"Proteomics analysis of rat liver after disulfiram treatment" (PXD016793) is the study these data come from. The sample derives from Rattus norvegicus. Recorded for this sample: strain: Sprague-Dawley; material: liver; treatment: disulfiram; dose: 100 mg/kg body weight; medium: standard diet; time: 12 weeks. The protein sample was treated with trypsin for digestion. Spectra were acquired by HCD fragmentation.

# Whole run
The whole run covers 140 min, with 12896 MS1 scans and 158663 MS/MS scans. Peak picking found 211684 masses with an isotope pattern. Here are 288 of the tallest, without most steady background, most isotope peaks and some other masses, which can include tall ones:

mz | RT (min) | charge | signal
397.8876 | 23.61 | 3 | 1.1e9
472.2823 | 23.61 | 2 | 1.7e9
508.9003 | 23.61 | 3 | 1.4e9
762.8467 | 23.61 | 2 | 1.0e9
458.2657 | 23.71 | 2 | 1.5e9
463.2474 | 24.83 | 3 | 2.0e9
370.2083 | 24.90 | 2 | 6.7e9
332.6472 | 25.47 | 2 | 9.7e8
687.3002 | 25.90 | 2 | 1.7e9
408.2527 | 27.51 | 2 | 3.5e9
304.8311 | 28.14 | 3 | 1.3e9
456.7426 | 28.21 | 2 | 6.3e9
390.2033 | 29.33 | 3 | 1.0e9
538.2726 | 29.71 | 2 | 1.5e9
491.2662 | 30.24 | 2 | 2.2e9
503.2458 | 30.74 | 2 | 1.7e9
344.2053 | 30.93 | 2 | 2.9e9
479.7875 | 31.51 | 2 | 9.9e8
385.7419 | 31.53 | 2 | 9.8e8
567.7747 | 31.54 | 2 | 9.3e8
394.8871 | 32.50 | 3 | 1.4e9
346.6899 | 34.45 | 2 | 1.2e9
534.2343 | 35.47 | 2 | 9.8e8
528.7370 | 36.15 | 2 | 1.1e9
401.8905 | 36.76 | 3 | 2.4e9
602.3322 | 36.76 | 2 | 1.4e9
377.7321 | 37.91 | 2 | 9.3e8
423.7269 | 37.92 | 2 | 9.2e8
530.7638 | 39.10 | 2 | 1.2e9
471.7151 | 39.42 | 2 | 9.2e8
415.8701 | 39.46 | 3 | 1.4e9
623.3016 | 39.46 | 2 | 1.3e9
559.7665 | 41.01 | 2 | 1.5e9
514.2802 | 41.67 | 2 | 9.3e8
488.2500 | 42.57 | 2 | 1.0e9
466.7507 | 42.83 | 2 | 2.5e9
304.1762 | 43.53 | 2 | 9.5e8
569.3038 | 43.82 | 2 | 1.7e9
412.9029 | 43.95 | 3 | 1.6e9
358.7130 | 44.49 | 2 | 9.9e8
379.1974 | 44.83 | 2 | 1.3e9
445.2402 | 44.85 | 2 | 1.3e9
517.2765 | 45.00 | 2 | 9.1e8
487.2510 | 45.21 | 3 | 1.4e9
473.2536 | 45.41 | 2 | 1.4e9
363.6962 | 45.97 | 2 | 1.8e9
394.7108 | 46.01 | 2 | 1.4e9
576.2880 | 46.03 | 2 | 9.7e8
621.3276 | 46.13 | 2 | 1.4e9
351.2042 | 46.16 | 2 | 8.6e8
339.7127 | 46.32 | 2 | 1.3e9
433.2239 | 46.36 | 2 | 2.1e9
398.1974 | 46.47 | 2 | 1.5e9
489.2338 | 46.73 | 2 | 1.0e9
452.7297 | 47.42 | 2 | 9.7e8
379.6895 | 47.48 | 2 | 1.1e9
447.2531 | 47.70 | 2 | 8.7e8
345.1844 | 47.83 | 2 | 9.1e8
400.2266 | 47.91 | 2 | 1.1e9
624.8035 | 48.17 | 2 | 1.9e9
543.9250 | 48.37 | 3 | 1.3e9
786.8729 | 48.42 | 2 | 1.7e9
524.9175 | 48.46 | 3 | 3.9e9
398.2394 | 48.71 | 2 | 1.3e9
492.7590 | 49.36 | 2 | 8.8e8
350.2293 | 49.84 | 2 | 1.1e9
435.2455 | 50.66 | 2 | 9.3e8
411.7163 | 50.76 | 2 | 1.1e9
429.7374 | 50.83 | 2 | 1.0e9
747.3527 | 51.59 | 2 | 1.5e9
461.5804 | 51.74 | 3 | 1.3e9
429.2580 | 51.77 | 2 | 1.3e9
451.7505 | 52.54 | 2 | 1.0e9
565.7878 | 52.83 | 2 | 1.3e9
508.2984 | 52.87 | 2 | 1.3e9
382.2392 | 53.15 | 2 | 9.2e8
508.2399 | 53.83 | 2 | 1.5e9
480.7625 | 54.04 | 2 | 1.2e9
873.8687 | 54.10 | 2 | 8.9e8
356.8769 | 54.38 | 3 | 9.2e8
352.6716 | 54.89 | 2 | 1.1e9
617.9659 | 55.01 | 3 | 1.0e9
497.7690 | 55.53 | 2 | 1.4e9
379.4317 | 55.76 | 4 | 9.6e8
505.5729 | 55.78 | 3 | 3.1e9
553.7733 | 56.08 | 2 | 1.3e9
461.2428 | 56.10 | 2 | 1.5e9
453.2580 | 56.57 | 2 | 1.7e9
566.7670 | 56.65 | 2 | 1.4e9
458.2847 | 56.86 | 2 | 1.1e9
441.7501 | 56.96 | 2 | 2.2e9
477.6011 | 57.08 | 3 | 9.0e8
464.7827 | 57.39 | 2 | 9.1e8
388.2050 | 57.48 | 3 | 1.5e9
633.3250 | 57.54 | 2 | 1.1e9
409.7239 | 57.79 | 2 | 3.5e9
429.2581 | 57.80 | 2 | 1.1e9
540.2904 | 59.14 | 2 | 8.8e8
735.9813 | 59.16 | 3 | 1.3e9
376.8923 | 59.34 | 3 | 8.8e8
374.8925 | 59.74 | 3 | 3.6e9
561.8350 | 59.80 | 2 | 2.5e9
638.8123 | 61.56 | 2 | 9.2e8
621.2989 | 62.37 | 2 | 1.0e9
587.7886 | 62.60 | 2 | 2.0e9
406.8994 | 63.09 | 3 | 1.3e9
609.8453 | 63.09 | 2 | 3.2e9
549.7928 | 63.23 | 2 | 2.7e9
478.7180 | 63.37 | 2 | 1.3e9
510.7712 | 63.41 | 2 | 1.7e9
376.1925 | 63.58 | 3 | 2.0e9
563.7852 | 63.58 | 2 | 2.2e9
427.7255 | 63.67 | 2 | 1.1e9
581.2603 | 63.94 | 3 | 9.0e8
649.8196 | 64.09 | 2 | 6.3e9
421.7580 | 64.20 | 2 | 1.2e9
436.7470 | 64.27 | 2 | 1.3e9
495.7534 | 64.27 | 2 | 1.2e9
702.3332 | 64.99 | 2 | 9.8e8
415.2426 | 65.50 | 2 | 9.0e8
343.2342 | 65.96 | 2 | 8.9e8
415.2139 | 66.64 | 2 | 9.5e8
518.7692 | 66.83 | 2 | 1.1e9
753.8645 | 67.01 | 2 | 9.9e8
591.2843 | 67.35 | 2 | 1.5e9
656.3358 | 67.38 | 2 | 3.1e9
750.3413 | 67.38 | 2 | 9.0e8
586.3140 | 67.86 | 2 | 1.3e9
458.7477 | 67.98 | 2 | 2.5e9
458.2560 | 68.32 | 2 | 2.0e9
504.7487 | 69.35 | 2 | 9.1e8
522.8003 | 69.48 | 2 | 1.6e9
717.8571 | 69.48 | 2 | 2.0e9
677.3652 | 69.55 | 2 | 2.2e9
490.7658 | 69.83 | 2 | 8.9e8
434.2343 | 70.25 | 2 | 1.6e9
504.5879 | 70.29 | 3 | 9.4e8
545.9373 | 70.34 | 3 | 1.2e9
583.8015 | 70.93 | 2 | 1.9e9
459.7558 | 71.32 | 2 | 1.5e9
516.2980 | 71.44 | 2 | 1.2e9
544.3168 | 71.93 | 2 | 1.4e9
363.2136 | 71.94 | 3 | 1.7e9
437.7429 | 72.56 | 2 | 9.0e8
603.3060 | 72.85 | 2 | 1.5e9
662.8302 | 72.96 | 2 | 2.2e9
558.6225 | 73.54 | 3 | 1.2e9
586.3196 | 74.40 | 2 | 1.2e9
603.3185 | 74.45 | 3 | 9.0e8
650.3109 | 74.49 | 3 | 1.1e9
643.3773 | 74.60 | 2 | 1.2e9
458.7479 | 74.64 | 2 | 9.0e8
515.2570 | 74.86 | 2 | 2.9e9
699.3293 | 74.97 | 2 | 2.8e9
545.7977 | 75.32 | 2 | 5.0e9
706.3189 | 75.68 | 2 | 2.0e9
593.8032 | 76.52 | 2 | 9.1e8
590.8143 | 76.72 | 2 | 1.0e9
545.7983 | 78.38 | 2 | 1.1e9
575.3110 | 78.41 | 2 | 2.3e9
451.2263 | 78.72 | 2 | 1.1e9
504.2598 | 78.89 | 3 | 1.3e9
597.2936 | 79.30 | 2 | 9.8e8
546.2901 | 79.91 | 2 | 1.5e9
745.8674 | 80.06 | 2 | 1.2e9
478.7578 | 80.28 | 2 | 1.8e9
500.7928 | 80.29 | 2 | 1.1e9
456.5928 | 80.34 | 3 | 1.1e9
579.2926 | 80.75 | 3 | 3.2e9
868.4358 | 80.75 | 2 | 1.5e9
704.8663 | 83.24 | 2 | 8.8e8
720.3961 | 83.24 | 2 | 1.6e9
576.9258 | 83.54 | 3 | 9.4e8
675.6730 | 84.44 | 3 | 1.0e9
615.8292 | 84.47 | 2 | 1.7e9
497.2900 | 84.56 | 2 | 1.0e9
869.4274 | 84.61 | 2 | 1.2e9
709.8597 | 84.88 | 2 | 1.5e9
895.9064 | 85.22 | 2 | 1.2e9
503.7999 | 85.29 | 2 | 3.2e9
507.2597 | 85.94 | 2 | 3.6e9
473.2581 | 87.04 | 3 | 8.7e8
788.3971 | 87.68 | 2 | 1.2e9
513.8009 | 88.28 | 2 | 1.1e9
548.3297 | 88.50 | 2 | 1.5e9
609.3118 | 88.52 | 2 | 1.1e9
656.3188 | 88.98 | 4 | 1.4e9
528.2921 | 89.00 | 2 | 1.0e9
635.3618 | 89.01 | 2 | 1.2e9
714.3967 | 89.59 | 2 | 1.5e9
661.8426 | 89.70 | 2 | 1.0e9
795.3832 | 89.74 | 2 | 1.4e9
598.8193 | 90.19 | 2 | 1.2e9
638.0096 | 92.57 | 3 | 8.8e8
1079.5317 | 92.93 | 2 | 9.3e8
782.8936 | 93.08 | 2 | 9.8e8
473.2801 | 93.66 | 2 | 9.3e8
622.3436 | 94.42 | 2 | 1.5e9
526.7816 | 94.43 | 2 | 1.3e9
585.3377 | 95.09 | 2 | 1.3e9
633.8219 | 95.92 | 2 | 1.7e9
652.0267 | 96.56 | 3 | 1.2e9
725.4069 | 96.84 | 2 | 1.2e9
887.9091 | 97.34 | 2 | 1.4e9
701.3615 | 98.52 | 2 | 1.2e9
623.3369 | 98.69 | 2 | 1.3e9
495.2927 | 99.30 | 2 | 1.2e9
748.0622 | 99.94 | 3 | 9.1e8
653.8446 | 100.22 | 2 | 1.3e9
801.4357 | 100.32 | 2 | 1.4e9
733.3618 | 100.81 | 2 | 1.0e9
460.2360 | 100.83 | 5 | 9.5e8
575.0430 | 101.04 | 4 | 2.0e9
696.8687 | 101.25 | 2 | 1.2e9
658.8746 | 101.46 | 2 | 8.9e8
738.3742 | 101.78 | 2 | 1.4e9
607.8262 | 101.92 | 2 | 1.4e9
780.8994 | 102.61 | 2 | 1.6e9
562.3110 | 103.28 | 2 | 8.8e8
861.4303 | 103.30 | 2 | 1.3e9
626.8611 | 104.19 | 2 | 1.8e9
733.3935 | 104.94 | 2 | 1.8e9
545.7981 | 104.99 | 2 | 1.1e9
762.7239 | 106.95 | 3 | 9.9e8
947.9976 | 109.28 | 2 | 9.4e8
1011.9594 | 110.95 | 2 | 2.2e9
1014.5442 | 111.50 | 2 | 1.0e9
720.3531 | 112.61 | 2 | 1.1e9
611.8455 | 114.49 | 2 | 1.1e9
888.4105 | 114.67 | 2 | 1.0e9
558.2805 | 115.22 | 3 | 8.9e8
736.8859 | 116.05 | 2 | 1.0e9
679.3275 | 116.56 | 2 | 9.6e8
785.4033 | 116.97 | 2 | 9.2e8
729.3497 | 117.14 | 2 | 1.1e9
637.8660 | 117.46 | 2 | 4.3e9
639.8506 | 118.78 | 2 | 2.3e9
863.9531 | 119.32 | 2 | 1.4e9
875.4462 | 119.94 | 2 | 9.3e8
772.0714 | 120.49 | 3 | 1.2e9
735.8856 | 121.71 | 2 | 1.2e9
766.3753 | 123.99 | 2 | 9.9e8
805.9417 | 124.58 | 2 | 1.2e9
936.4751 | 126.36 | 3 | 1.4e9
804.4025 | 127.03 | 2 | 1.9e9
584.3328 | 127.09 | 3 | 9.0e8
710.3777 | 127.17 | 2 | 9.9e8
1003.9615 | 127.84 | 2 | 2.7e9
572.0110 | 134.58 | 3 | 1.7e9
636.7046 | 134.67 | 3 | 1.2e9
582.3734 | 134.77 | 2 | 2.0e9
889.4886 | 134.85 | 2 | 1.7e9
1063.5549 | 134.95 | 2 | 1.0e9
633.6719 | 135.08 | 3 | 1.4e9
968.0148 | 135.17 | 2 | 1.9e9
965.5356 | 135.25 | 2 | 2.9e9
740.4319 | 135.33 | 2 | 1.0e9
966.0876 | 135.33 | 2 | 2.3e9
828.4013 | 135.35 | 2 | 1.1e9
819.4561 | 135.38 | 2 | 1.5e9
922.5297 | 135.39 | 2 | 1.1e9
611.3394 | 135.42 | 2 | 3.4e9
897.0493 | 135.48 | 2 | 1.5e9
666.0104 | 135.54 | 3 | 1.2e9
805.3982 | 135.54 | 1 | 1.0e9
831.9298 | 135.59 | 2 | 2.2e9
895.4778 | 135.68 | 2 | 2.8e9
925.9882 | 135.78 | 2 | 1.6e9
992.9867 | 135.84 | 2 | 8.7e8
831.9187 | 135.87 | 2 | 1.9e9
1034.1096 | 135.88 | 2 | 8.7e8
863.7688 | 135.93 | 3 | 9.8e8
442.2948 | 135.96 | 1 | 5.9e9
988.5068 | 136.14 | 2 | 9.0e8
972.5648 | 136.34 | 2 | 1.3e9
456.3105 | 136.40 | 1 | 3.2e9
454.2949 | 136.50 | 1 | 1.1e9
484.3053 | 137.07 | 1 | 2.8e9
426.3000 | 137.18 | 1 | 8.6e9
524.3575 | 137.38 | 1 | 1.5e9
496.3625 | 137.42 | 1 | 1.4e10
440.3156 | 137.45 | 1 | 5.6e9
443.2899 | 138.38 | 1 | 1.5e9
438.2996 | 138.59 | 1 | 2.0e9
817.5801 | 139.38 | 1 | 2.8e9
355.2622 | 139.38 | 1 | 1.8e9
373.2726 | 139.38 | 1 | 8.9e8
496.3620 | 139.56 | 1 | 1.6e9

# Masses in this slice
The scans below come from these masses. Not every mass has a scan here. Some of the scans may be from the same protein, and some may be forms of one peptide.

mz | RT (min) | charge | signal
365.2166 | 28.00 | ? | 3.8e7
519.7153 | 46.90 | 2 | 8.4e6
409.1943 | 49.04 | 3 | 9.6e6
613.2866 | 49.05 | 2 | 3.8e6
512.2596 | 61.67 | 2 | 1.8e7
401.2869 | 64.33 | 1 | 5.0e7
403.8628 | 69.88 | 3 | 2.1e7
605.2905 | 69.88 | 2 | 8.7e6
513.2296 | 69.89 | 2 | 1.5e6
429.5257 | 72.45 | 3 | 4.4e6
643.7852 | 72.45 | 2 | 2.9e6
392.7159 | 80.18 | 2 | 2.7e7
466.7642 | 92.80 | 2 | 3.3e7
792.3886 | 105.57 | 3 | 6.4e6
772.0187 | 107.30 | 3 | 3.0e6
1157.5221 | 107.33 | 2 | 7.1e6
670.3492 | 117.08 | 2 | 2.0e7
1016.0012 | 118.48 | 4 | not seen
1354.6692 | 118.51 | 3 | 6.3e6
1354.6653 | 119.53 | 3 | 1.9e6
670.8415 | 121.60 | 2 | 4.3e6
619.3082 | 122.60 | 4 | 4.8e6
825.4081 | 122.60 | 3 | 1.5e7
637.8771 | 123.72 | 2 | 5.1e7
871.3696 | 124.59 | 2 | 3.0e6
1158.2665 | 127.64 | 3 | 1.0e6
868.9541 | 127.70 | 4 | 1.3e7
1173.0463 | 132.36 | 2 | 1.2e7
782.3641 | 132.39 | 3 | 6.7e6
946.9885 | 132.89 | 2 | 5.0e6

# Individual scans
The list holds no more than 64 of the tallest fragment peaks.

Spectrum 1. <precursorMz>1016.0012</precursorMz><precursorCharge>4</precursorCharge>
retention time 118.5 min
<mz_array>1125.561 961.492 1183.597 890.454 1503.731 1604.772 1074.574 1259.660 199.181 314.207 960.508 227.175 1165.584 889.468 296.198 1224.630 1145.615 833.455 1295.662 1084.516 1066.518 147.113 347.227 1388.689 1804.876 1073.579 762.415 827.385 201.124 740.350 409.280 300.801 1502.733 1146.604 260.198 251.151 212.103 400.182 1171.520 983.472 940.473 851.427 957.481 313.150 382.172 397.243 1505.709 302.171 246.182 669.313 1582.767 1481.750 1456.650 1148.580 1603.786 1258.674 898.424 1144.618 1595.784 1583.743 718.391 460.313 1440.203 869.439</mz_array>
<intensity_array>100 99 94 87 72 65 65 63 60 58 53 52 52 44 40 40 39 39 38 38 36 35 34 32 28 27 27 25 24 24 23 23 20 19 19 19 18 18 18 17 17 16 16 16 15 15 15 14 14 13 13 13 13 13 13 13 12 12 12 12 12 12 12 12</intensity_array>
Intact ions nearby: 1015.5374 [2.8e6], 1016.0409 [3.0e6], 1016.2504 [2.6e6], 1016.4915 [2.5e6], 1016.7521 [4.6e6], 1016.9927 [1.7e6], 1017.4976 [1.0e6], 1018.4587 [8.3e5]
What it could be:
1. IHISETSTNTVPNTSPTAASASADLNGQAVYEAC(cam)QTILK (prob. 90%)
Source protein: a variant or close relative of Xanthine dehydrogenase/oxidase (Xdh, P22985)
Ions assigned:
1125.561: y9
1183.597: b11
1165.584: b11-H2O
1224.630: y10
833.455: y7
1295.662: y11
1084.516: b10
1066.518: b10-H2O
147.113: y1
1804.876: y16-H2O
762.415: y6
260.198: y2
251.151: b2
400.182: internal PNTS
983.472: b9
851.427: b8-H2O
313.150: internal PNT
1582.767: b15
869.439: b8
Probably co-isolated: LISLTDENALAGNEELTVK/2 at m/z 1015.54, with b2 227.175, y2 246.182, b3 314.207, y3 347.227, y4 460.313, y8 889.468, y10 1073.579, y11 1144.618, y14 1502.733, y15 1603.786

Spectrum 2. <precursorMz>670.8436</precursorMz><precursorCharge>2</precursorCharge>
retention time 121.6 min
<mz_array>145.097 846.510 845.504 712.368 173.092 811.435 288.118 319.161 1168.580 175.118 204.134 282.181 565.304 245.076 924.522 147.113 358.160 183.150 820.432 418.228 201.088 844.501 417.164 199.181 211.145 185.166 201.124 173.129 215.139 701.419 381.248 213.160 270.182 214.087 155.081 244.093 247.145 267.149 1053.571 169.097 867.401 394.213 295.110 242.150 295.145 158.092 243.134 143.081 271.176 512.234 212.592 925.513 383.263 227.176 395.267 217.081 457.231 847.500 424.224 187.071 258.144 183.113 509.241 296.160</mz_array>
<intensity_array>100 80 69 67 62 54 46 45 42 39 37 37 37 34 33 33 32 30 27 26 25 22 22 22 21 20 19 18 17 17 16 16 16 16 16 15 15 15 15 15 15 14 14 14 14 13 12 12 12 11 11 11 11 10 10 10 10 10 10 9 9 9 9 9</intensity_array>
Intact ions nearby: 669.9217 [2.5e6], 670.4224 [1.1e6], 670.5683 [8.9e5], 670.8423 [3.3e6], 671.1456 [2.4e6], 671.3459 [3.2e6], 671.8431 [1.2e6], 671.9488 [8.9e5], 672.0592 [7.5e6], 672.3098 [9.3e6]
What it could be:
1. TADELVFFVN(deam)GK (prob. 99%)
Source protein: Xanthine dehydrogenase/oxidase (Xdh, P22985)
Ions assigned:
145.097: a2
712.368: y6
173.092: b2
811.435: y7
288.118: b3
319.161: y3
1168.580: y10
204.134: y2
565.304: y5
245.076: internal DE
924.522: y8
147.113: y1
358.160: internal DEL
418.228: y4
417.164: b4
185.166: internal LV-CO
215.139: internal EL-CO
213.160: internal LV
155.081: b2-H2O
247.145: internal VF
267.149: internal FF-CO
1053.571: y9
394.213: internal VFF
295.145: internal FF
243.134: internal EL
512.234: b5-H2O
217.081: internal DE-CO
457.231: internal DELV
187.071: internal AD
509.241: internal FFVN(deam)

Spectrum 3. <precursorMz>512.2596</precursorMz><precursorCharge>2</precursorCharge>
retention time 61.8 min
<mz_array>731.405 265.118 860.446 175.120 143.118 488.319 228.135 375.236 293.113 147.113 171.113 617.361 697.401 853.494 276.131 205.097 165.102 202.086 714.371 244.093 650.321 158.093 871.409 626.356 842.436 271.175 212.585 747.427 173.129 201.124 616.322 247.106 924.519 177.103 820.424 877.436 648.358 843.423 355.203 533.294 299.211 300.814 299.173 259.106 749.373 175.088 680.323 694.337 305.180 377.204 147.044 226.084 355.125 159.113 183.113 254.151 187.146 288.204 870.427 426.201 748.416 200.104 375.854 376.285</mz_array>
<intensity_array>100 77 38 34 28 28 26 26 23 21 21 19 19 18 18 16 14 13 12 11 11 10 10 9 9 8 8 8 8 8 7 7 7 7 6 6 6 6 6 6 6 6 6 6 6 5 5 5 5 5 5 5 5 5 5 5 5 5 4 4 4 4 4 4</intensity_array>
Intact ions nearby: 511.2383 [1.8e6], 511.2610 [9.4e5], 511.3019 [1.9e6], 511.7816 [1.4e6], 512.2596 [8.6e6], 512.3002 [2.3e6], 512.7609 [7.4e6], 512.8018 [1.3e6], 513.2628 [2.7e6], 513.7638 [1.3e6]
What it could be:
1. YENELSLR (prob. 99%)
Source protein: Xanthine dehydrogenase/oxidase (Xdh, P22985)
Ions assigned:
731.405: y6
265.118: a2
860.446: y7
175.120: y1
488.319: y4
375.236: y3
293.113: b2
617.361: y5
714.371: y6-NH3
244.093: internal EN
158.093: y1-NH3
842.436: y7-H2O
271.175: y2-NH3
173.129: internal LS-CO
201.124: internal LS
843.423: y7-NH3
226.084: internal EN-H2O
183.113: internal LS-H2O
288.204: y2

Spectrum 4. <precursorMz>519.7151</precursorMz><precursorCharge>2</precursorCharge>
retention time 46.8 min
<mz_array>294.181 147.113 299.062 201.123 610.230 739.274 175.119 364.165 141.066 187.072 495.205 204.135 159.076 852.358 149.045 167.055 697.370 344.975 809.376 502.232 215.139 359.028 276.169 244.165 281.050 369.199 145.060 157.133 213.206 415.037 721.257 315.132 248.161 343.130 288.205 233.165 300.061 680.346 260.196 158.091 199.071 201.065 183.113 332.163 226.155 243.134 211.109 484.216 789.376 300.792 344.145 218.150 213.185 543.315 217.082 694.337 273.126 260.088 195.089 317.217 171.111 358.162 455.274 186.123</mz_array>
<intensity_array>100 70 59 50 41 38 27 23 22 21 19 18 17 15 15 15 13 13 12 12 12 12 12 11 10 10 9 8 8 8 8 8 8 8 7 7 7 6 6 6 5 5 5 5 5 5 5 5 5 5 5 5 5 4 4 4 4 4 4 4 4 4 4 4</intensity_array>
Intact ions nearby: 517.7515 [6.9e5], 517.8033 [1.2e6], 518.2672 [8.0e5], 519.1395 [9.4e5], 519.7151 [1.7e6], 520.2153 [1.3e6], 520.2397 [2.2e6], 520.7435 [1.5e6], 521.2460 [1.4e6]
What it could be:
1. ADLEDMC(cam)GK (prob. 99%)
Source protein: Xanthine dehydrogenase/oxidase (Xdh, P22985)
Ions assigned:
147.113: y1
610.230: y5
739.274: y6
364.165: y3
187.072: b2
495.205: y4
204.135: y2
159.076: a2
852.358: y7
721.257: y6-H2O
358.162: internal DLE
186.123: y2-H2O

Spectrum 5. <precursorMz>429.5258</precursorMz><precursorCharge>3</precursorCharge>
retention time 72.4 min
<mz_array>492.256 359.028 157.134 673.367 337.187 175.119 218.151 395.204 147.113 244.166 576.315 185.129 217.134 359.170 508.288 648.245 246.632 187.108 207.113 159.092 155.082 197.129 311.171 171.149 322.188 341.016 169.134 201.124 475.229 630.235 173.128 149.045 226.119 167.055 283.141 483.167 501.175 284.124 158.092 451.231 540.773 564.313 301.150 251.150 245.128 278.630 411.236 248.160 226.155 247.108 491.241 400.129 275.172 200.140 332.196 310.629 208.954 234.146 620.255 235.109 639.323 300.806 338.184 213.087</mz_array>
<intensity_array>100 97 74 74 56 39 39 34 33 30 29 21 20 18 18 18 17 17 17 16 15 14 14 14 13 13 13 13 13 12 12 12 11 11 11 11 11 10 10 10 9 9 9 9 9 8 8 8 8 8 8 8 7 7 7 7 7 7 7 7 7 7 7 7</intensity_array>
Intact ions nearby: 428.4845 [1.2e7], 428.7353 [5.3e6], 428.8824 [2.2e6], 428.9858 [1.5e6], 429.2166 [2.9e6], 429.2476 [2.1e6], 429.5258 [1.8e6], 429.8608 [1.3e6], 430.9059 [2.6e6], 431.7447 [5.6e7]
What it could be:
1. M(ox)DHTFFPGYR (prob. 99%)
Source protein: Xanthine dehydrogenase/oxidase (Xdh, P22985)
Ions assigned:
492.256: y4
175.119: y1
395.204: y3
648.245: b5
246.632: y4++
475.229: y4-NH3
630.235: b5-H2O
483.167: b4-H2O
501.175: b4
158.092: y1-NH3
400.129: b3
639.323: y5
338.184: y2

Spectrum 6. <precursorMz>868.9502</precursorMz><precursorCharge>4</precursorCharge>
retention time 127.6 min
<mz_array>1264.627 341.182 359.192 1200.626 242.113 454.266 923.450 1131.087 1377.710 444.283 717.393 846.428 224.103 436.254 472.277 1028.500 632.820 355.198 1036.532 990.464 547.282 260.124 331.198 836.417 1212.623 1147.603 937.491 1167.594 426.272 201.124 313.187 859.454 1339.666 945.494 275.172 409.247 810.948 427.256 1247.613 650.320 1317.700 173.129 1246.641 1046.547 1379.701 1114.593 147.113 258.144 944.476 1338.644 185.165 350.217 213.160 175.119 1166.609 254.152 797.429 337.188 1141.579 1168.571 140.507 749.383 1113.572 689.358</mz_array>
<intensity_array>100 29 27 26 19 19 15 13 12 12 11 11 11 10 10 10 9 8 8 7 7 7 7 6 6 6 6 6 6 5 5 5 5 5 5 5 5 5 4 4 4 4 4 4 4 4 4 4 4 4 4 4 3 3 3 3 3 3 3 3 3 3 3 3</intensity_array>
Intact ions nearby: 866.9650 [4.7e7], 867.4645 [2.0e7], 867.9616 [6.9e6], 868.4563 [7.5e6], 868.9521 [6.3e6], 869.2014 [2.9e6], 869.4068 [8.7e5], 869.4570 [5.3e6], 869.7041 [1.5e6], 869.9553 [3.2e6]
What it could be:
1. IVHFSVNAC(cam)LAPIC(cam)SLHHVAVTTVEGIGNTQK (prob. 99%)
Source protein: Xanthine dehydrogenase/oxidase (Xdh, P22985)
Ions assigned:
1264.627: b23++
359.192: y7++
1131.087: y21++
717.393: y7
846.428: y8
1028.500: b9
547.282: y5
1212.623: b11
1147.603: y11
937.491: y18-NH3++
201.124: internal SL
945.494: y9
275.172: y2
1317.700: y13
173.129: internal SL-CO
1246.641: y12
1046.547: y10
147.113: y1
258.144: y2-NH3
185.165: a2
350.217: b3
213.160: b2
1166.609: y22++
797.429: b7
1141.579: b10
Probably co-isolated: GTTVLPMLSSVM(ox)LDQK/2 at m/z 868.46, with b3 260.124, b5 472.277, y5 650.320, y6 749.383, y7 836.417, y8 923.450, y9 1036.532, y12 1377.710

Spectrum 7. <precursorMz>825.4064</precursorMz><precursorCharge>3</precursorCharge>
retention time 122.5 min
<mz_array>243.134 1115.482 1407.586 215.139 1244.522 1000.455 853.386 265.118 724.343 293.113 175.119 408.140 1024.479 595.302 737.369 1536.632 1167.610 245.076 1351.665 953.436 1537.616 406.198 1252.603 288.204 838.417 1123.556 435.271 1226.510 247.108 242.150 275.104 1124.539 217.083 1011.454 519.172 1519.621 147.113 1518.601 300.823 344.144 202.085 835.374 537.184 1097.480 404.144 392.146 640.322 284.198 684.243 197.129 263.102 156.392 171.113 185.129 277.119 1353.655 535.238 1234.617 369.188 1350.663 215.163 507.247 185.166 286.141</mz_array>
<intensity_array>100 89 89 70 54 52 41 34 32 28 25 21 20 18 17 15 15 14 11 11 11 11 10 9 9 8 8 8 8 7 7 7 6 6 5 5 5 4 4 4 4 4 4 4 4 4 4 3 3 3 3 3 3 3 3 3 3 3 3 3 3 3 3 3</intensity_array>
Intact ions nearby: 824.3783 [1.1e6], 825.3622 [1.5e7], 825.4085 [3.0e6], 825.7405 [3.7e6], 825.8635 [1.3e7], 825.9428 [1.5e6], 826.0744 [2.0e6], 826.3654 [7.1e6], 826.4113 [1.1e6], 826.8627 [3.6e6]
What it could be:
1. DEVTC(cam)VGHIIGAVVADTPEHAQR (prob. 99%)
Source protein: Xanthine dehydrogenase/oxidase (Xdh, P22985)
Ions assigned:
175.119: y1
1024.479: y9
737.369: y6
245.076: b2
1351.665: b13
953.436: y8
1252.603: b12
838.417: y7
1123.556: y10
1124.539: b10
217.083: a2
1011.454: b9
344.144: b3
369.188: y6++
1350.663: y13
Probably co-isolated: IEYEDFEEC(cam)FLR/2 at m/z 825.36, with b2 243.134, y2 288.204, b3 406.198, y3 435.271, b4 535.238, y4 595.302, y5 724.343, y6 853.386, y7 1000.455, y8 1115.482, y9 1244.522, y10 1407.586, y11 1536.632

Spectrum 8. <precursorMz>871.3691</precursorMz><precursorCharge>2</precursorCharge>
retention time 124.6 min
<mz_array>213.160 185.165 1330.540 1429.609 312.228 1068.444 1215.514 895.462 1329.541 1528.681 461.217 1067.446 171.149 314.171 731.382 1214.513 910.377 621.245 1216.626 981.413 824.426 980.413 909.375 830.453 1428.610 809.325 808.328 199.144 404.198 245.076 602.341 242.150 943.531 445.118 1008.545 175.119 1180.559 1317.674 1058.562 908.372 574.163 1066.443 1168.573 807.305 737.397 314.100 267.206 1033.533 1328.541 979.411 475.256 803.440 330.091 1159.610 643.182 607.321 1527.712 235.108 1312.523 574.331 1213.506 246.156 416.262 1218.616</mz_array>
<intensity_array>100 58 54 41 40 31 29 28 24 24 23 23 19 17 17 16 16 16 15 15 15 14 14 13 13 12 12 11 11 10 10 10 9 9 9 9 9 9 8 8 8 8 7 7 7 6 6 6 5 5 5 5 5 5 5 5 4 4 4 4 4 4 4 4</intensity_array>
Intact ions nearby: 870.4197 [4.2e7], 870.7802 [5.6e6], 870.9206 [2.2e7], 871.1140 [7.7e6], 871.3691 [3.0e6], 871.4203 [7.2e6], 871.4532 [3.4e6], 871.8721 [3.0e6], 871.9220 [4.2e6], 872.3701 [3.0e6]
What it could be:
1. C(pyrocam)WDEC(cam)IASSQYLAR (prob. 40%)
Source protein: Xanthine dehydrogenase/oxidase (Xdh, P22985), if the peptide is right
Ions assigned:
895.462: y8
824.426: y7
445.118: b3
1008.545: y9
175.119: y1
574.163: b4
1168.573: y10
737.397: y6
330.091: b2
246.156: y2

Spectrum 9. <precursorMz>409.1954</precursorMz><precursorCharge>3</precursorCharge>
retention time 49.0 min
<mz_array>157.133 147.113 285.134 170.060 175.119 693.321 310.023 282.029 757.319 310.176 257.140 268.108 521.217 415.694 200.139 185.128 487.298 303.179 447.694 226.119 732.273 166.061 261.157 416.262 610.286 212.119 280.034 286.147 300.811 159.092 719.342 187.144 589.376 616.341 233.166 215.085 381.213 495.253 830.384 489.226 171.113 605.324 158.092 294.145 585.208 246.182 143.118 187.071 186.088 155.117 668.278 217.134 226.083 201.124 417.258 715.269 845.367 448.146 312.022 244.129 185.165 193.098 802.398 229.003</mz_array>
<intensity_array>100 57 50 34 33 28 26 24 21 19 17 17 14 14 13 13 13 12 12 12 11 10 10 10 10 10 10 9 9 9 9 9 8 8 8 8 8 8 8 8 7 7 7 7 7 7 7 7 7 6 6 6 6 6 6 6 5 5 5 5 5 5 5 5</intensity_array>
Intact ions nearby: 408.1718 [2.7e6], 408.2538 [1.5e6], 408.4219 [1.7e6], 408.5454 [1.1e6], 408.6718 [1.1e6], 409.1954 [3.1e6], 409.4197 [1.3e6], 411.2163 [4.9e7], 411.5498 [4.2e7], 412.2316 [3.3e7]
What it could be:
1. ALFHM(ox)DNAYK (prob. 99%)
Source protein: Xanthine dehydrogenase/oxidase (Xdh, P22985)
Ions assigned:
157.133: a2
147.113: y1
693.321: y6-CH4SO
757.319: y6
310.176: y2
521.217: y8++
415.694: y7-CH4SO++
185.128: b2
447.694: y7++
610.286: y5
381.213: y3
495.253: y4
830.384: y7-CH4SO
489.226: y8-CH4SO++
845.367: b7
448.146: internal M(ox)DNA

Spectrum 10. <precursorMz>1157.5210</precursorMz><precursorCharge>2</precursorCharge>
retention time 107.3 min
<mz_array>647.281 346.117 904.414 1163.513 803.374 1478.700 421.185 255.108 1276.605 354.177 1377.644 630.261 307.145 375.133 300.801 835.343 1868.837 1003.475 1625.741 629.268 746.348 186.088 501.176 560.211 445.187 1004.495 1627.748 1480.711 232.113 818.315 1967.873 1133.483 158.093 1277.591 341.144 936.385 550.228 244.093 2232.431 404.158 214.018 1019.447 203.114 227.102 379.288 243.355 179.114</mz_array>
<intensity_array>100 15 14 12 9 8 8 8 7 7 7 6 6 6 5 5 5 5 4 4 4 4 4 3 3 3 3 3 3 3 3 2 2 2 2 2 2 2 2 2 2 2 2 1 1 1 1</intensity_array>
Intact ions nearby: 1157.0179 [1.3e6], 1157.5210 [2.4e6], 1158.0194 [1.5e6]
What it could be:
1. NAC(cam)VDQFTTLC(cam)VTGVPENC(cam)K picked at isotope +1 (prob. 99%)
Source protein: Xanthine dehydrogenase/oxidase (Xdh, P22985)
Ions assigned:
647.281: y5
346.117: b3
904.414: y8
1163.513: y10
803.374: y7
1478.700: y13
421.185: y3
1276.605: y11
1377.644: y12
630.261: y5-NH3
307.145: y2
375.133: internal C(cam)VD
835.343: b7
1868.837: y16
1003.475: y9
1625.741: y14
629.268: y5-H2O
746.348: y6
186.088: b2
501.176: internal PENC(cam)
560.211: b5
445.187: b4
818.315: b7-NH3
1133.483: b10-NH3
158.093: a2
341.144: internal PEN
936.385: b8
550.228: y4
244.093: internal DQ
404.158: y3-NH3
227.102: internal PE

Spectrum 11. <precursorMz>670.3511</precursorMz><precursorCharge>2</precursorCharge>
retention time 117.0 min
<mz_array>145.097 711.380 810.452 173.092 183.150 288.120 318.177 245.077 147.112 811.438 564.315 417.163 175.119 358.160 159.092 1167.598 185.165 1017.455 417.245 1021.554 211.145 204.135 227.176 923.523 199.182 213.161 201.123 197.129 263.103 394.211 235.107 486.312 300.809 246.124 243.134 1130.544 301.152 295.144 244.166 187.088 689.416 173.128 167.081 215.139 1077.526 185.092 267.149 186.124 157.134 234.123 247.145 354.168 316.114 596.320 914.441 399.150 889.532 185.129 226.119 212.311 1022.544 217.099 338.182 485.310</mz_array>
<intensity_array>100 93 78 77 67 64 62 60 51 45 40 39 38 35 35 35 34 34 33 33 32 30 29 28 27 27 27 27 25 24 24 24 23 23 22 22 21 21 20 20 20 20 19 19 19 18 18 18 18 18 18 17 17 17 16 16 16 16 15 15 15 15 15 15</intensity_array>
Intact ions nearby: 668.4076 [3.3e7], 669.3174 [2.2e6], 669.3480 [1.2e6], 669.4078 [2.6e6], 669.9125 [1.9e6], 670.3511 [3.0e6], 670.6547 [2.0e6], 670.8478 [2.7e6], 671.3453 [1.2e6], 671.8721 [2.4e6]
Compared with scan 2, the neutral mass is about 0.99 Da lighter. Recurring here: that scan's b2, b3, b4, y1 and y2. Shifted by that mass: scan 2's y3 to 318.177, y4 to 417.245, y5 to 564.315, y6 to 711.380, y7 to 810.452.
What it could be:
1. TADELVFFVNGK (prob. 99%)
Source protein: Xanthine dehydrogenase/oxidase (Xdh, P22985)
Ions assigned:
145.097: a2
711.380: y6
810.452: y7
173.092: b2
288.120: b3
318.177: y3
147.112: y1
564.315: y5
417.163: b4
358.160: internal DEL
1167.598: y10
417.245: y4
204.135: y2
923.523: y8
394.211: internal VFF
301.152: y3-NH3
186.124: y2-H2O
316.114: internal ADE
399.150: b4-H2O

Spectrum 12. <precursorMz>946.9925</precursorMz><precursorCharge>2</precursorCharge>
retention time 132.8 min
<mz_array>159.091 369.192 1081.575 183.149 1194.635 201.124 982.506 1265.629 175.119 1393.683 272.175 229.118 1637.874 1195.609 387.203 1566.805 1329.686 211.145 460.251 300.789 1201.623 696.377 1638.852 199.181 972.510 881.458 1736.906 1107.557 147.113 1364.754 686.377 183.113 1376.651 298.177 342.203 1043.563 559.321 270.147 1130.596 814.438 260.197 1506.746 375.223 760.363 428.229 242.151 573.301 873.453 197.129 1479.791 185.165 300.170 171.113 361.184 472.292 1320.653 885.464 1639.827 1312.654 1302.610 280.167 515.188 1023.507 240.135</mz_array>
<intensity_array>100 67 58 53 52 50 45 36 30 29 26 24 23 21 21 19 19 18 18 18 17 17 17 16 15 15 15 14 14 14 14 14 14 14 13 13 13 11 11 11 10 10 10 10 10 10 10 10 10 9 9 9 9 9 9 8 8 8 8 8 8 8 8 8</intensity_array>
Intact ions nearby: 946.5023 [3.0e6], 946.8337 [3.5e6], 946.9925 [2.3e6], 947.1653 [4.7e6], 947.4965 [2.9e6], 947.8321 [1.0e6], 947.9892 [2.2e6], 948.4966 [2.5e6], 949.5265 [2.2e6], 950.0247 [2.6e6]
What it could be:
1. VTWIQASTM(ox)EELLDLK (prob. 99%)
Source protein: Xanthine dehydrogenase/oxidase (Xdh, P22985)
Ions assigned:
159.091: W immonium
369.192: b3-H2O
201.124: b2
1265.629: y11
1393.683: y12
387.203: b3
1329.686: y12-CH4SO
1201.623: y11-CH4SO
1107.557: y9
147.113: y1
183.113: b2-H2O
1376.651: y12-NH3
342.203: internal LLD
1043.563: y9-CH4SO
1130.596: y10-CH4SO
260.197: y2
1506.746: y13
375.223: y3
428.229: internal WIQ

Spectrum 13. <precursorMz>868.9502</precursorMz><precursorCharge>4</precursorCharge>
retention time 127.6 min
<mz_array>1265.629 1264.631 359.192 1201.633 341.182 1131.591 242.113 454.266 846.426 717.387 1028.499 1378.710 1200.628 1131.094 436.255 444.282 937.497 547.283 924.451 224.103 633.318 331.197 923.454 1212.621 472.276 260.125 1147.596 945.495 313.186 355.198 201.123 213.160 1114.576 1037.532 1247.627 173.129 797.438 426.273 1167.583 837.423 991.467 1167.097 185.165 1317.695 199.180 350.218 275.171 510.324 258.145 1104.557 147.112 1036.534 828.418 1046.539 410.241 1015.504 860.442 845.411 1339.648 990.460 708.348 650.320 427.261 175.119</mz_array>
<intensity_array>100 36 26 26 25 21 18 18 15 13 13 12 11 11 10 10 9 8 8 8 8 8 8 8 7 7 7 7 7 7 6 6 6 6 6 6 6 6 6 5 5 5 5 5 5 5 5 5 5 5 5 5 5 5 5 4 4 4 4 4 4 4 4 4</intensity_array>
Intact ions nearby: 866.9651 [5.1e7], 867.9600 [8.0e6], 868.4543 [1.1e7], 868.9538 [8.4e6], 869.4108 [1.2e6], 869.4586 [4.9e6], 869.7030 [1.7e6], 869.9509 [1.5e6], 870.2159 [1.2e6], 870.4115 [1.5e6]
The same precursor as scan 6 and at about the same time. Shared peaks include scan 6's y7, y7++, y8, y9, y10, y11, y13 and y21++.
What it could be:
1. IVHFSVNAC(cam)LAPIC(cam)SLHHVAVTTVEGIGNTQK (prob. 90%)
Source protein: Xanthine dehydrogenase/oxidase (Xdh, P22985)
Ions assigned:
1264.631: b23++
359.192: y7++
1131.591: y21++ isotope
846.426: y8
717.387: y7
1028.499: b9
1378.710: b25++
1131.094: y21++
937.497: y18-NH3++
547.283: y5
1212.621: b11
1147.596: y11
945.495: y9
213.160: b2
797.438: b7
837.423: y16-NH3++
185.165: a2
1317.695: y13
350.218: b3
275.171: y2
258.145: y2-NH3
147.112: y1
828.418: y8-H2O
1046.539: y10
708.348: internal PIC(cam)SLH
Probably co-isolated: GTTVLPMLSSVM(ox)LDQK/2 at m/z 868.46, with b3 260.125, b5 472.276, y5 650.320, y8 923.454, y9 1036.534

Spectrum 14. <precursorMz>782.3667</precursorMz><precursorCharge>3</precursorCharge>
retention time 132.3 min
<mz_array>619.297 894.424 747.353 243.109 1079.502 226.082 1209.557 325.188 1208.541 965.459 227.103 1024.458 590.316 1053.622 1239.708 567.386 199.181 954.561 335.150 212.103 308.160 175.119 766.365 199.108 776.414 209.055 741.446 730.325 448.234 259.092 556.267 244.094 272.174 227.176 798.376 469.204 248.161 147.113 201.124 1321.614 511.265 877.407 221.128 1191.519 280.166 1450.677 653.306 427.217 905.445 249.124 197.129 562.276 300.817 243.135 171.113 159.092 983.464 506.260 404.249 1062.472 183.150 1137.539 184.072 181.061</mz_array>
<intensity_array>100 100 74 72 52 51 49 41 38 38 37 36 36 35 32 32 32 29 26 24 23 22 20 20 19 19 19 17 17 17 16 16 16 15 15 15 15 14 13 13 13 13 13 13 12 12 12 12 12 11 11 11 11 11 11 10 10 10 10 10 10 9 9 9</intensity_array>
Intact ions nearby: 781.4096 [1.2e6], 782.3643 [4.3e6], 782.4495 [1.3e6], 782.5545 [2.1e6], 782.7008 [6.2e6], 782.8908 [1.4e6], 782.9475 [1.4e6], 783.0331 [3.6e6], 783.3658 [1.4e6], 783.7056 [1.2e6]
What it could be:
1. NQPEPTVEEIENAFQGNLC(cam)R (prob. 99%)
Source protein: Xanthine dehydrogenase/oxidase (Xdh, P22985)
Ions assigned:
619.297: y5
894.424: y7
747.353: y6
243.109: b2
1079.502: y9
226.082: b2-NH3
1208.541: y10
965.459: y8
227.103: internal PE
1024.458: b9
335.150: y2
175.119: y1
766.365: b7
199.108: internal PT
730.325: y6-NH3
448.234: y3
259.092: internal EE
244.094: internal EN
469.204: b4
201.124: internal TV
877.407: b8-H2O
1191.519: y10-NH3
1450.677: y12
427.217: internal EPTV
562.276: y4
243.135: internal EI
171.113: internal PT-CO
1062.472: y9-NH3
1137.539: b10
Probably co-isolated: NPLWVNVSSPPLLK/2 at m/z 782.45, with y1 147.113, b2 212.103, b3 325.188, b4 511.265, y5 567.386, y7 741.446, y9 954.561, y11 1239.708

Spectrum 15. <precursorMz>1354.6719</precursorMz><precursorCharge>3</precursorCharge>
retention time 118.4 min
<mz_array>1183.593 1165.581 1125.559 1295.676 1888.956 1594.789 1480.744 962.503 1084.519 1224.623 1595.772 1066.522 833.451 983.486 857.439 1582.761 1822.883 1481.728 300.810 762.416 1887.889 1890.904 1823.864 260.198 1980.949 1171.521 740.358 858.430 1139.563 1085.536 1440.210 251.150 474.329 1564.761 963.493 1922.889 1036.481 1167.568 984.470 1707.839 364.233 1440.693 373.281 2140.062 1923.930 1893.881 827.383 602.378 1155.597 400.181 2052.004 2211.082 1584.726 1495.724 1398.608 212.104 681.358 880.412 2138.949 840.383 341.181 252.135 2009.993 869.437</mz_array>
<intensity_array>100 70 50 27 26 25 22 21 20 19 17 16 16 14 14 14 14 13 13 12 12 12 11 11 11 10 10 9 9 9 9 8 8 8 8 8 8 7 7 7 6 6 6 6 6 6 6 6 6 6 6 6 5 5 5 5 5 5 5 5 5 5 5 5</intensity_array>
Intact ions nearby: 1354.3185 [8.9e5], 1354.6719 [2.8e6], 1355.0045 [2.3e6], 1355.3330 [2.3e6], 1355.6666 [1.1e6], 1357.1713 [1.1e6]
What it could be:
1. IHISETSTNTVPNTSPTAASASADLNGQAVYEAC(cam)QTILK picked at isotope +1 (prob. 95%)
Source protein: a variant or close relative of Xanthine dehydrogenase/oxidase (Xdh, P22985)
Ions assigned:
1183.593: b11
1165.581: b11-H2O
1125.559: y9
1295.676: y11
1594.789: y14
1480.744: y13
962.503: y8
1084.519: b10
1224.623: y10
1066.522: b10-H2O
833.451: y7
983.486: b9
1582.761: b15
1822.883: y16
762.416: y6
260.198: y2
1980.949: y18
251.150: b2
474.329: y4
1564.761: b15-H2O
1707.839: y15
364.233: b3
373.281: y3
602.378: y5
1155.597: a11
400.181: internal PNTS
2052.004: y19
1495.724: b14
212.104: internal PN
681.358: b6
341.181: b6++
2009.993: b20
869.437: b8

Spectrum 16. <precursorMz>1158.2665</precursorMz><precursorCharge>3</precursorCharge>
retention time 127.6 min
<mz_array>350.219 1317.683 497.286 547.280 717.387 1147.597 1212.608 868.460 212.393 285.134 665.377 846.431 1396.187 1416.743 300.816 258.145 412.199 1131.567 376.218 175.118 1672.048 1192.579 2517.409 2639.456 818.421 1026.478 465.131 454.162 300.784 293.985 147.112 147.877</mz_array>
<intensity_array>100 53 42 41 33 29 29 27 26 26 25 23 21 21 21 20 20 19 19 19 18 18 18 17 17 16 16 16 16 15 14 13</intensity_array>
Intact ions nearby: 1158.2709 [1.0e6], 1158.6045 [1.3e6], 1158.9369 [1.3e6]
The same neutral mass as scan 6, in a different charge state and at about the same time. Shared peaks include scan 6's b3, b11, y1, y5, y7, y8, y11 and y13.
What it could be:
1. IVHFSVNAC(cam)LAPIC(cam)SLHHVAVTTVEGIGNTQK (prob. 90%)
Source protein: Xanthine dehydrogenase/oxidase (Xdh, P22985)
Ions assigned:
350.219: b3
1317.683: y13
497.286: b4
547.280: y5
717.387: y7
1147.597: y11
1212.608: b11
868.460: b8
285.134: internal HF
665.377: b6-H2O
846.431: y8
1416.743: y14
258.145: y2-NH3
376.218: y3
147.112: y1

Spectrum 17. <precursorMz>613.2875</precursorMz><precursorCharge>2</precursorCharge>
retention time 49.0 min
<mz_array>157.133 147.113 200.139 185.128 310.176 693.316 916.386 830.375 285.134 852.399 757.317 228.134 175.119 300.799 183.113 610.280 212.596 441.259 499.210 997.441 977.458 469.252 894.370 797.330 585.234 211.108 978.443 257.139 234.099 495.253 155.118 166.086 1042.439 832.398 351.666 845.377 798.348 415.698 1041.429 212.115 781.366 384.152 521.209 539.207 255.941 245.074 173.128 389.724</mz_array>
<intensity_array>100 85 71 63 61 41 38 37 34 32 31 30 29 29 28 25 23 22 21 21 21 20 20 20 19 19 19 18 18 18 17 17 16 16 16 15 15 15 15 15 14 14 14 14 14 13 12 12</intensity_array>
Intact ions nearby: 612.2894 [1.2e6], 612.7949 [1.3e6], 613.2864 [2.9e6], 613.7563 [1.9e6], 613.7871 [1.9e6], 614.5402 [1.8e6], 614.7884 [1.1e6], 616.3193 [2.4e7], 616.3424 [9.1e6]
The same neutral mass as scan 9, in a different charge state and at about the same time. Shared peaks include that scan's b2, b7, y1, y2, y4, y5 and y6.
What it could be:
1. ALFHM(ox)DNAYK (prob. 99%)
Source protein: Xanthine dehydrogenase/oxidase (Xdh, P22985)
Ions assigned:
157.133: a2
147.113: y1
185.128: b2
310.176: y2
693.316: y6-CH4SO
916.386: b8
830.375: y7-CH4SO
852.399: b8-CH4SO
757.317: y6
610.280: y5
441.259: a4
469.252: b4
894.370: y7
495.253: y4
1042.439: y8 isotope
845.377: b7
1041.429: y8

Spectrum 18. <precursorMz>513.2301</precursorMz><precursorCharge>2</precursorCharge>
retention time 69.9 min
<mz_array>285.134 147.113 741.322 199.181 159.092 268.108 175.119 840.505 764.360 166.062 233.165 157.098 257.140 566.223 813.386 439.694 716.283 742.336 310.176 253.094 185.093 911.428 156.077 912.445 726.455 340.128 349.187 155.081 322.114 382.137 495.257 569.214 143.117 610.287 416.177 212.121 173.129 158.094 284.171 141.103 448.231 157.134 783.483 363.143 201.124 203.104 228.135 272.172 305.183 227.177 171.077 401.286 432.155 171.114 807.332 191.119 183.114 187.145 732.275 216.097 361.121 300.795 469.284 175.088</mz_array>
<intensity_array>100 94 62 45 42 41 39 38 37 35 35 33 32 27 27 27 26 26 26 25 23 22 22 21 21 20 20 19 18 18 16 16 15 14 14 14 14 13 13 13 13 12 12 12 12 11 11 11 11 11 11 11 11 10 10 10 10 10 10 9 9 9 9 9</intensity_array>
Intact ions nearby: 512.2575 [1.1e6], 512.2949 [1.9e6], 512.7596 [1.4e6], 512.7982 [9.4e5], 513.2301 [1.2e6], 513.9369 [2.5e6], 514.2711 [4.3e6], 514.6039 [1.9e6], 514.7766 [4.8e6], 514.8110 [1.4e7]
Compared with scan 17, the neutral mass is about 200.11 Da lighter. The peaks in common include scan 17's y1, y2, y4 and y5. Shifted by that mass: that scan's b8 to 716.283 (b6 here).
What it could be:
1. FHMDNAYK (prob. 99%)
Source protein: Xanthine dehydrogenase/oxidase (Xdh, P22985)
Ions assigned:
285.134: b2
147.113: y1
741.322: y6
257.140: a2
439.694: y7++
716.283: b6
310.176: y2
495.257: y4
610.287: y5
416.177: b3
432.155: internal MDNA
361.121: internal MDN

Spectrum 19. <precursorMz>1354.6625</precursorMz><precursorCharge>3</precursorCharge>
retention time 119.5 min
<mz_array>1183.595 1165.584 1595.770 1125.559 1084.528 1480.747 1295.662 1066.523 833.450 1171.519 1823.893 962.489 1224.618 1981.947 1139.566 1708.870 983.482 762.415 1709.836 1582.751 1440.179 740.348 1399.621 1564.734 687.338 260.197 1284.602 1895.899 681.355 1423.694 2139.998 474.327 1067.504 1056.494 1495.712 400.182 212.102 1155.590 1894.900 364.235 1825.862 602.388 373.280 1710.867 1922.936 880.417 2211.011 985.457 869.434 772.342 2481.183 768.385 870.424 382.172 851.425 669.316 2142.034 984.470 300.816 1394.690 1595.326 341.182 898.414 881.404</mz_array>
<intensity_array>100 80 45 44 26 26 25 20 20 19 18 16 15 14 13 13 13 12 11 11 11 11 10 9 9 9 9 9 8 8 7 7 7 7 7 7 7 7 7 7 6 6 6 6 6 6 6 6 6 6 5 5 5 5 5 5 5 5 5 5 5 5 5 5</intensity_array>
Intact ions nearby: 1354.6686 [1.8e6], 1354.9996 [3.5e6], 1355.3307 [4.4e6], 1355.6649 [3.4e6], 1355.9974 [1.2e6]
Relative to scan 1, the neutral mass is about 0.99 Da heavier. Shared peaks include that scan's b11, b15, y2, y6, y7, y9, y10 and y11.
What it could be:
1. IHISETSTNTVPNTSPTAASASADLN(deam)GQAVYEAC(cam)QTILK (prob. 99%)
Source protein: a variant or close relative of Xanthine dehydrogenase/oxidase (Xdh, P22985)
Ions assigned:
1183.595: b11
1165.584: b11-H2O
1595.770: y14
1125.559: y9
1084.528: b10
1480.747: y13
1295.662: y11
1066.523: b10-H2O
833.450: y7
1823.893: y16
962.489: y8
1224.618: y10
1981.947: y18
1708.870: y15
983.482: b9
762.415: y6
1582.751: b15
1440.179: y28++
1564.734: b15-H2O
260.197: y2
1895.899: y17 isotope
681.355: b6
2139.998: y20
474.327: y4
1067.504: b10-NH3
1495.712: b14
400.182: internal PNTS
212.102: internal PN
1155.590: a11
1894.900: y17
364.235: b3
602.388: y5
373.280: y3
1922.936: b19
869.434: b8
768.385: b7
851.425: b8-H2O
1394.690: b13
341.182: b6++

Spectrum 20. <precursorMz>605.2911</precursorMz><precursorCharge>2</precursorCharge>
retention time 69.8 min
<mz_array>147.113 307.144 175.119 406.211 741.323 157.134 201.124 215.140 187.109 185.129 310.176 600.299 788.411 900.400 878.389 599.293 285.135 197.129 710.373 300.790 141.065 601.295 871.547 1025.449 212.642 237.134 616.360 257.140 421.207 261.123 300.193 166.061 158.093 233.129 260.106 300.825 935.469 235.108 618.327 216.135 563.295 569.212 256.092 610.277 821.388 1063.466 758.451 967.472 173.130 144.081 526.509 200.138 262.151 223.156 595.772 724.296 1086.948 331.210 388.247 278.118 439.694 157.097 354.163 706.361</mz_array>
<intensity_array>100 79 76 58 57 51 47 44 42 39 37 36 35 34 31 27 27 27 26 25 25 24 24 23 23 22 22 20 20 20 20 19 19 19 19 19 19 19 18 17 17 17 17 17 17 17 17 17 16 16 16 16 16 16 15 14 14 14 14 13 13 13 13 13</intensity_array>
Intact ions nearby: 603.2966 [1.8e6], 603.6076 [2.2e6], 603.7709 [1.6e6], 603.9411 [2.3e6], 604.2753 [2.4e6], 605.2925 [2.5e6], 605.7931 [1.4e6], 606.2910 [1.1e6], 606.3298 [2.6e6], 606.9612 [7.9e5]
Relative to scan 17, the neutral mass is about 15.99 Da lighter. Recurring here: that scan's b2, y1, y2 and y5. Shifted by that mass: that scan's b8 to 900.400, y6 to 741.323, y7 to 878.389, y8 to 1025.449.
What it could be:
1. ALFHMDNAYK (prob. 99%)
Source protein: Xanthine dehydrogenase/oxidase (Xdh, P22985)
Ions assigned:
147.113: y1
741.323: y6
157.134: a2
185.129: b2
310.176: y2
600.299: b5
900.400: b8
878.389: y7
1025.449: y8
610.277: y5
1063.466: b9
724.296: y6-NH3
439.694: y7++

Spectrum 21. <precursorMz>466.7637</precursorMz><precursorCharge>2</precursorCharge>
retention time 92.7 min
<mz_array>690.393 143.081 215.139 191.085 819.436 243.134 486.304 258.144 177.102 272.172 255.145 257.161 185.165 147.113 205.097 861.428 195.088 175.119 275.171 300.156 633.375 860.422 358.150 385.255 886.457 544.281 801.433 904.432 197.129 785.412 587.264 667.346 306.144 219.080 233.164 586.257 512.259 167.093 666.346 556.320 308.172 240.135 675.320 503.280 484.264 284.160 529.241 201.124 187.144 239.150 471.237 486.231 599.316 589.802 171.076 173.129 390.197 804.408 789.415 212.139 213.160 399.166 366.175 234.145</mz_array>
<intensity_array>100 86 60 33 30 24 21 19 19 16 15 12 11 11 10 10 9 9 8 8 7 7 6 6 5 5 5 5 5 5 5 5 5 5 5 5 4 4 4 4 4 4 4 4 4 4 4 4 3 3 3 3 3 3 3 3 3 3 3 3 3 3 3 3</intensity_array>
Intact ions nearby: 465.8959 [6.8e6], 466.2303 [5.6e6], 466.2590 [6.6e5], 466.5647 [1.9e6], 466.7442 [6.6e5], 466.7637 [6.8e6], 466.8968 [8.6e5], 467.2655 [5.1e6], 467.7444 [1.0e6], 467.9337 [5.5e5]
What it could be:
1. LEGFTLPR (prob. 99%)
Source protein: Xanthine dehydrogenase/oxidase (Xdh, P22985)
Ions assigned:
690.393: y6
215.139: a2
819.436: y7
243.134: b2
486.304: y4
177.102: internal GF-CO
272.172: y2
255.145: y2-NH3
205.097: internal GF
175.119: y1
300.156: b3
633.375: y5
385.255: y3
801.433: y7-H2O
306.144: internal GFT
Probably co-isolated: SMGFIGHYLDQK/3 at m/z 465.90, with y1 147.113, b2 219.080, y2 275.171, y3 390.197, y4 503.280, y5 666.346, y7 860.422

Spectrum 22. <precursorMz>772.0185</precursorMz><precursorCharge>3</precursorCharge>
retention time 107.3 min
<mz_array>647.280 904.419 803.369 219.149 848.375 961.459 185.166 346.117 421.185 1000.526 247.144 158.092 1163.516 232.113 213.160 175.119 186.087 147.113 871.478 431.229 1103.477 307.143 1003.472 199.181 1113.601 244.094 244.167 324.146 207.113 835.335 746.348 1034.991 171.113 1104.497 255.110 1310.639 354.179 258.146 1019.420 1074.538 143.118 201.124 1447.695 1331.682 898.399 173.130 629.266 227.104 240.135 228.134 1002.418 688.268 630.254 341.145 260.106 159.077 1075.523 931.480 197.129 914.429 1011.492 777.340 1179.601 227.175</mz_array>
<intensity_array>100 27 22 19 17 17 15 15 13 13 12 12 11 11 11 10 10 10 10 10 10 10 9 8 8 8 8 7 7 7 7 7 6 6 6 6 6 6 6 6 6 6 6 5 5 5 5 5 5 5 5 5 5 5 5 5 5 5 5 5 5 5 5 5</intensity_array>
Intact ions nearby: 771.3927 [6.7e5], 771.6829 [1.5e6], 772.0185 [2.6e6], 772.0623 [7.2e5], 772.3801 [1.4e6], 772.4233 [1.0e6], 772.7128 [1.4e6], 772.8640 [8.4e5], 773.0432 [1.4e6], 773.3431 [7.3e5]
What it could be:
1. NAC(cam)VDQFTTLC(cam)VTGVPENC(cam)K picked at isotope +1 (prob. 99%)
Source protein: Xanthine dehydrogenase/oxidase (Xdh, P22985)
Ions assigned:
647.280: y5
904.419: y8
803.369: y7
346.117: b3
421.185: y3
158.092: a2
1163.516: y10
232.113: internal C(cam)V-CO
186.087: b2
147.113: y1
307.143: y2
1003.472: y9
244.094: internal DQ
324.146: y5++
835.335: b7
746.348: y6
258.146: internal VTG
1019.420: b9-H2O
201.124: internal VT
173.130: internal VT-CO
629.266: y5-H2O
227.104: internal PE
240.135: internal VTG-H2O
688.268: b6
630.254: y5-NH3
341.145: internal PEN
260.106: internal C(cam)V
159.077: internal TG
197.129: internal VP

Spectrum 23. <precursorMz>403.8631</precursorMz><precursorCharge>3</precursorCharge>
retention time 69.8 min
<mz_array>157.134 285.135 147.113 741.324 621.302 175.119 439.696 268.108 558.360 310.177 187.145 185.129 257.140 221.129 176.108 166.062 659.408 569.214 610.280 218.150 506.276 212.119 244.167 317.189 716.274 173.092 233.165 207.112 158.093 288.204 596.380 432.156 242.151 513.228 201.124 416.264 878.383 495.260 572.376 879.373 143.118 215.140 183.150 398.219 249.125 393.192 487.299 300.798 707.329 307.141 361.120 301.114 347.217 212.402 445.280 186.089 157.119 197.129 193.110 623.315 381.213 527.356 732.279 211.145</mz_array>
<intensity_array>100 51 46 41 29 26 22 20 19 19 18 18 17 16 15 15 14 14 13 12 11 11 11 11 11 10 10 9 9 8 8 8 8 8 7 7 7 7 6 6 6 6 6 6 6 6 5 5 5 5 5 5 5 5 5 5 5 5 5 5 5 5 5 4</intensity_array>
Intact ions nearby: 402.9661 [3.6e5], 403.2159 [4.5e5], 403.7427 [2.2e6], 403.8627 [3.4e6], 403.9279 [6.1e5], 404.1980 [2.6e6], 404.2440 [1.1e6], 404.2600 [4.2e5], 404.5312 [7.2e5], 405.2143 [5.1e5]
Same neutral mass as scan 20, in a different charge state and at about the same time. The peaks in common include that scan's b2, y1, y2, y5, y6, y7 and y7++.
What it could be:
1. ALFHMDNAYK (prob. 99%)
Source protein: Xanthine dehydrogenase/oxidase (Xdh, P22985)
Ions assigned:
157.134: a2
147.113: y1
741.324: y6
439.696: y7++
310.177: y2
185.129: b2
610.280: y5
432.156: internal MDNA
513.228: y8++
878.383: y7
495.260: y4
398.219: internal LFH
361.120: internal MDN
301.114: internal DNA
381.213: y3

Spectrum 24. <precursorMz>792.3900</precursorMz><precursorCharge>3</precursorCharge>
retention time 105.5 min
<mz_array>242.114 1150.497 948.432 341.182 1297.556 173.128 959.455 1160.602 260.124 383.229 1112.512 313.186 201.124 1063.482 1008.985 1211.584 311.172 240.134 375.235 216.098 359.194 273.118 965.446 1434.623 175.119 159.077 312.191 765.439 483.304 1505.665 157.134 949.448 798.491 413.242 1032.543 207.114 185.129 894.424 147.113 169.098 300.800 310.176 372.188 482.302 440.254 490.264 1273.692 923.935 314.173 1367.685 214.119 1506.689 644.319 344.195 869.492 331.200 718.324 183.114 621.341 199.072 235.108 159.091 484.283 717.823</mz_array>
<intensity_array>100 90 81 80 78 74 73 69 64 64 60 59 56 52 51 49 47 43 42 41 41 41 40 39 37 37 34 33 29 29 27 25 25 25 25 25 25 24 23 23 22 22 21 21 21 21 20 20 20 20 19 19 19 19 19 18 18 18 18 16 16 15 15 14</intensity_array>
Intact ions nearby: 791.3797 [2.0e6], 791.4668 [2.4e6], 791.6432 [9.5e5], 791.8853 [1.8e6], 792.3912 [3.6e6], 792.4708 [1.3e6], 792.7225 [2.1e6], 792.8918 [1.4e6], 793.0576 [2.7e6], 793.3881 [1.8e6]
What it could be:
1. TGTVVALEVAHFSN(deam)GGNTEDLSR (prob. 98%)
Source protein: Xanthine dehydrogenase/oxidase (Xdh, P22985)
Ions assigned:
242.114: b3-H2O
1150.497: y11
948.432: y9
341.182: b4-H2O
1297.556: y12
173.128: internal TV-CO
959.455: y18++
260.124: b3
201.124: internal TV
1008.985: y19++
375.235: y3
216.098: internal NT
359.194: b4
273.118: internal GNT
1434.623: y13
175.119: y1
159.077: b2
1505.665: y14
157.134: internal AL-CO
413.242: internal VALE
207.114: internal FS-CO
185.129: internal AL
440.254: b5-H2O
490.264: y4
923.935: y17++
314.173: internal ALE
331.200: a4
718.324: y13++ isotope
183.114: internal TV-H2O
235.108: internal FS
717.823: y13++

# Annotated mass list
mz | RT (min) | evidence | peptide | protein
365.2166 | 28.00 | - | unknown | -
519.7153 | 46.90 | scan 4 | ADLEDMC(cam)GK | Xdh
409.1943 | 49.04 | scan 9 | ALFHM(ox)DNAYK | Xdh
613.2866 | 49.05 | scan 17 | ALFHM(ox)DNAYK | Xdh
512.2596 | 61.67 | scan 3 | YENELSLR | Xdh
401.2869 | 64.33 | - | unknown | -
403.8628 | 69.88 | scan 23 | ALFHMDNAYK | Xdh
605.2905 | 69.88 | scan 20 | ALFHMDNAYK | Xdh
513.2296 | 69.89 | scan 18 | FHMDNAYK | Xdh
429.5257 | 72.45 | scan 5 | M(ox)DHTFFPGYR | Xdh
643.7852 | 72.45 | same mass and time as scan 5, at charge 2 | M(ox)DHTFFPGYR | Xdh
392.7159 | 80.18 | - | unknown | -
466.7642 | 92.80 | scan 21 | LEGFTLPR | Xdh
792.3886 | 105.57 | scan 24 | TGTVVALEVAHFSN(deam)GGNTEDLSR | Xdh
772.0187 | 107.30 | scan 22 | NAC(cam)VDQFTTLC(cam)VTGVPENC(cam)K picked at isotope +1 | Xdh
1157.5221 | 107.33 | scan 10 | NAC(cam)VDQFTTLC(cam)VTGVPENC(cam)K picked at isotope +1 | Xdh
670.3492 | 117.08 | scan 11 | TADELVFFVNGK | Xdh
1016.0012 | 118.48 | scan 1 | IHISETSTNTVPNTSPTAASASADLNGQAVYEAC(cam)QTILK | a variant or close relative of Xdh
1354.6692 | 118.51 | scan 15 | IHISETSTNTVPNTSPTAASASADLNGQAVYEAC(cam)QTILK picked at isotope +1 | a variant or close relative of Xdh
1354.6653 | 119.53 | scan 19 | IHISETSTNTVPNTSPTAASASADLN(deam)GQAVYEAC(cam)QTILK | a variant or close relative of Xdh
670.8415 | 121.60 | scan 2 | TADELVFFVN(deam)GK | Xdh
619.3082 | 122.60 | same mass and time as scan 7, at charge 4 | DEVTC(cam)VGHIIGAVVADTPEHAQR | Xdh
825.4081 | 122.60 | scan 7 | DEVTC(cam)VGHIIGAVVADTPEHAQR | Xdh
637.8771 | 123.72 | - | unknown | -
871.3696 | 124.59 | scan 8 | C(pyrocam)WDEC(cam)IASSQYLAR (only a guess) | Xdh, if the peptide is right
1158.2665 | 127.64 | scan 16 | IVHFSVNAC(cam)LAPIC(cam)SLHHVAVTTVEGIGNTQK | Xdh
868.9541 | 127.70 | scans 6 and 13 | IVHFSVNAC(cam)LAPIC(cam)SLHHVAVTTVEGIGNTQK | Xdh
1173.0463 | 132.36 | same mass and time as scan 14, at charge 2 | NQPEPTVEEIENAFQGNLC(cam)R | Xdh
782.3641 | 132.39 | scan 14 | NQPEPTVEEIENAFQGNLC(cam)R | Xdh
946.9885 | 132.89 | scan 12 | VTWIQASTM(ox)EELLDLK | Xdh

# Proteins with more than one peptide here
- Scans 1, 2, 3, 4, 5, 6, 7, 9, 10, 11, 12, 13, 14, 15, 16, 17, 18, 19, 20, 21, 22, 23 and 24: 14 peptides of Xanthine dehydrogenase/oxidase (Xdh, P22985) or of its close relatives. Scan 8 may belong here too.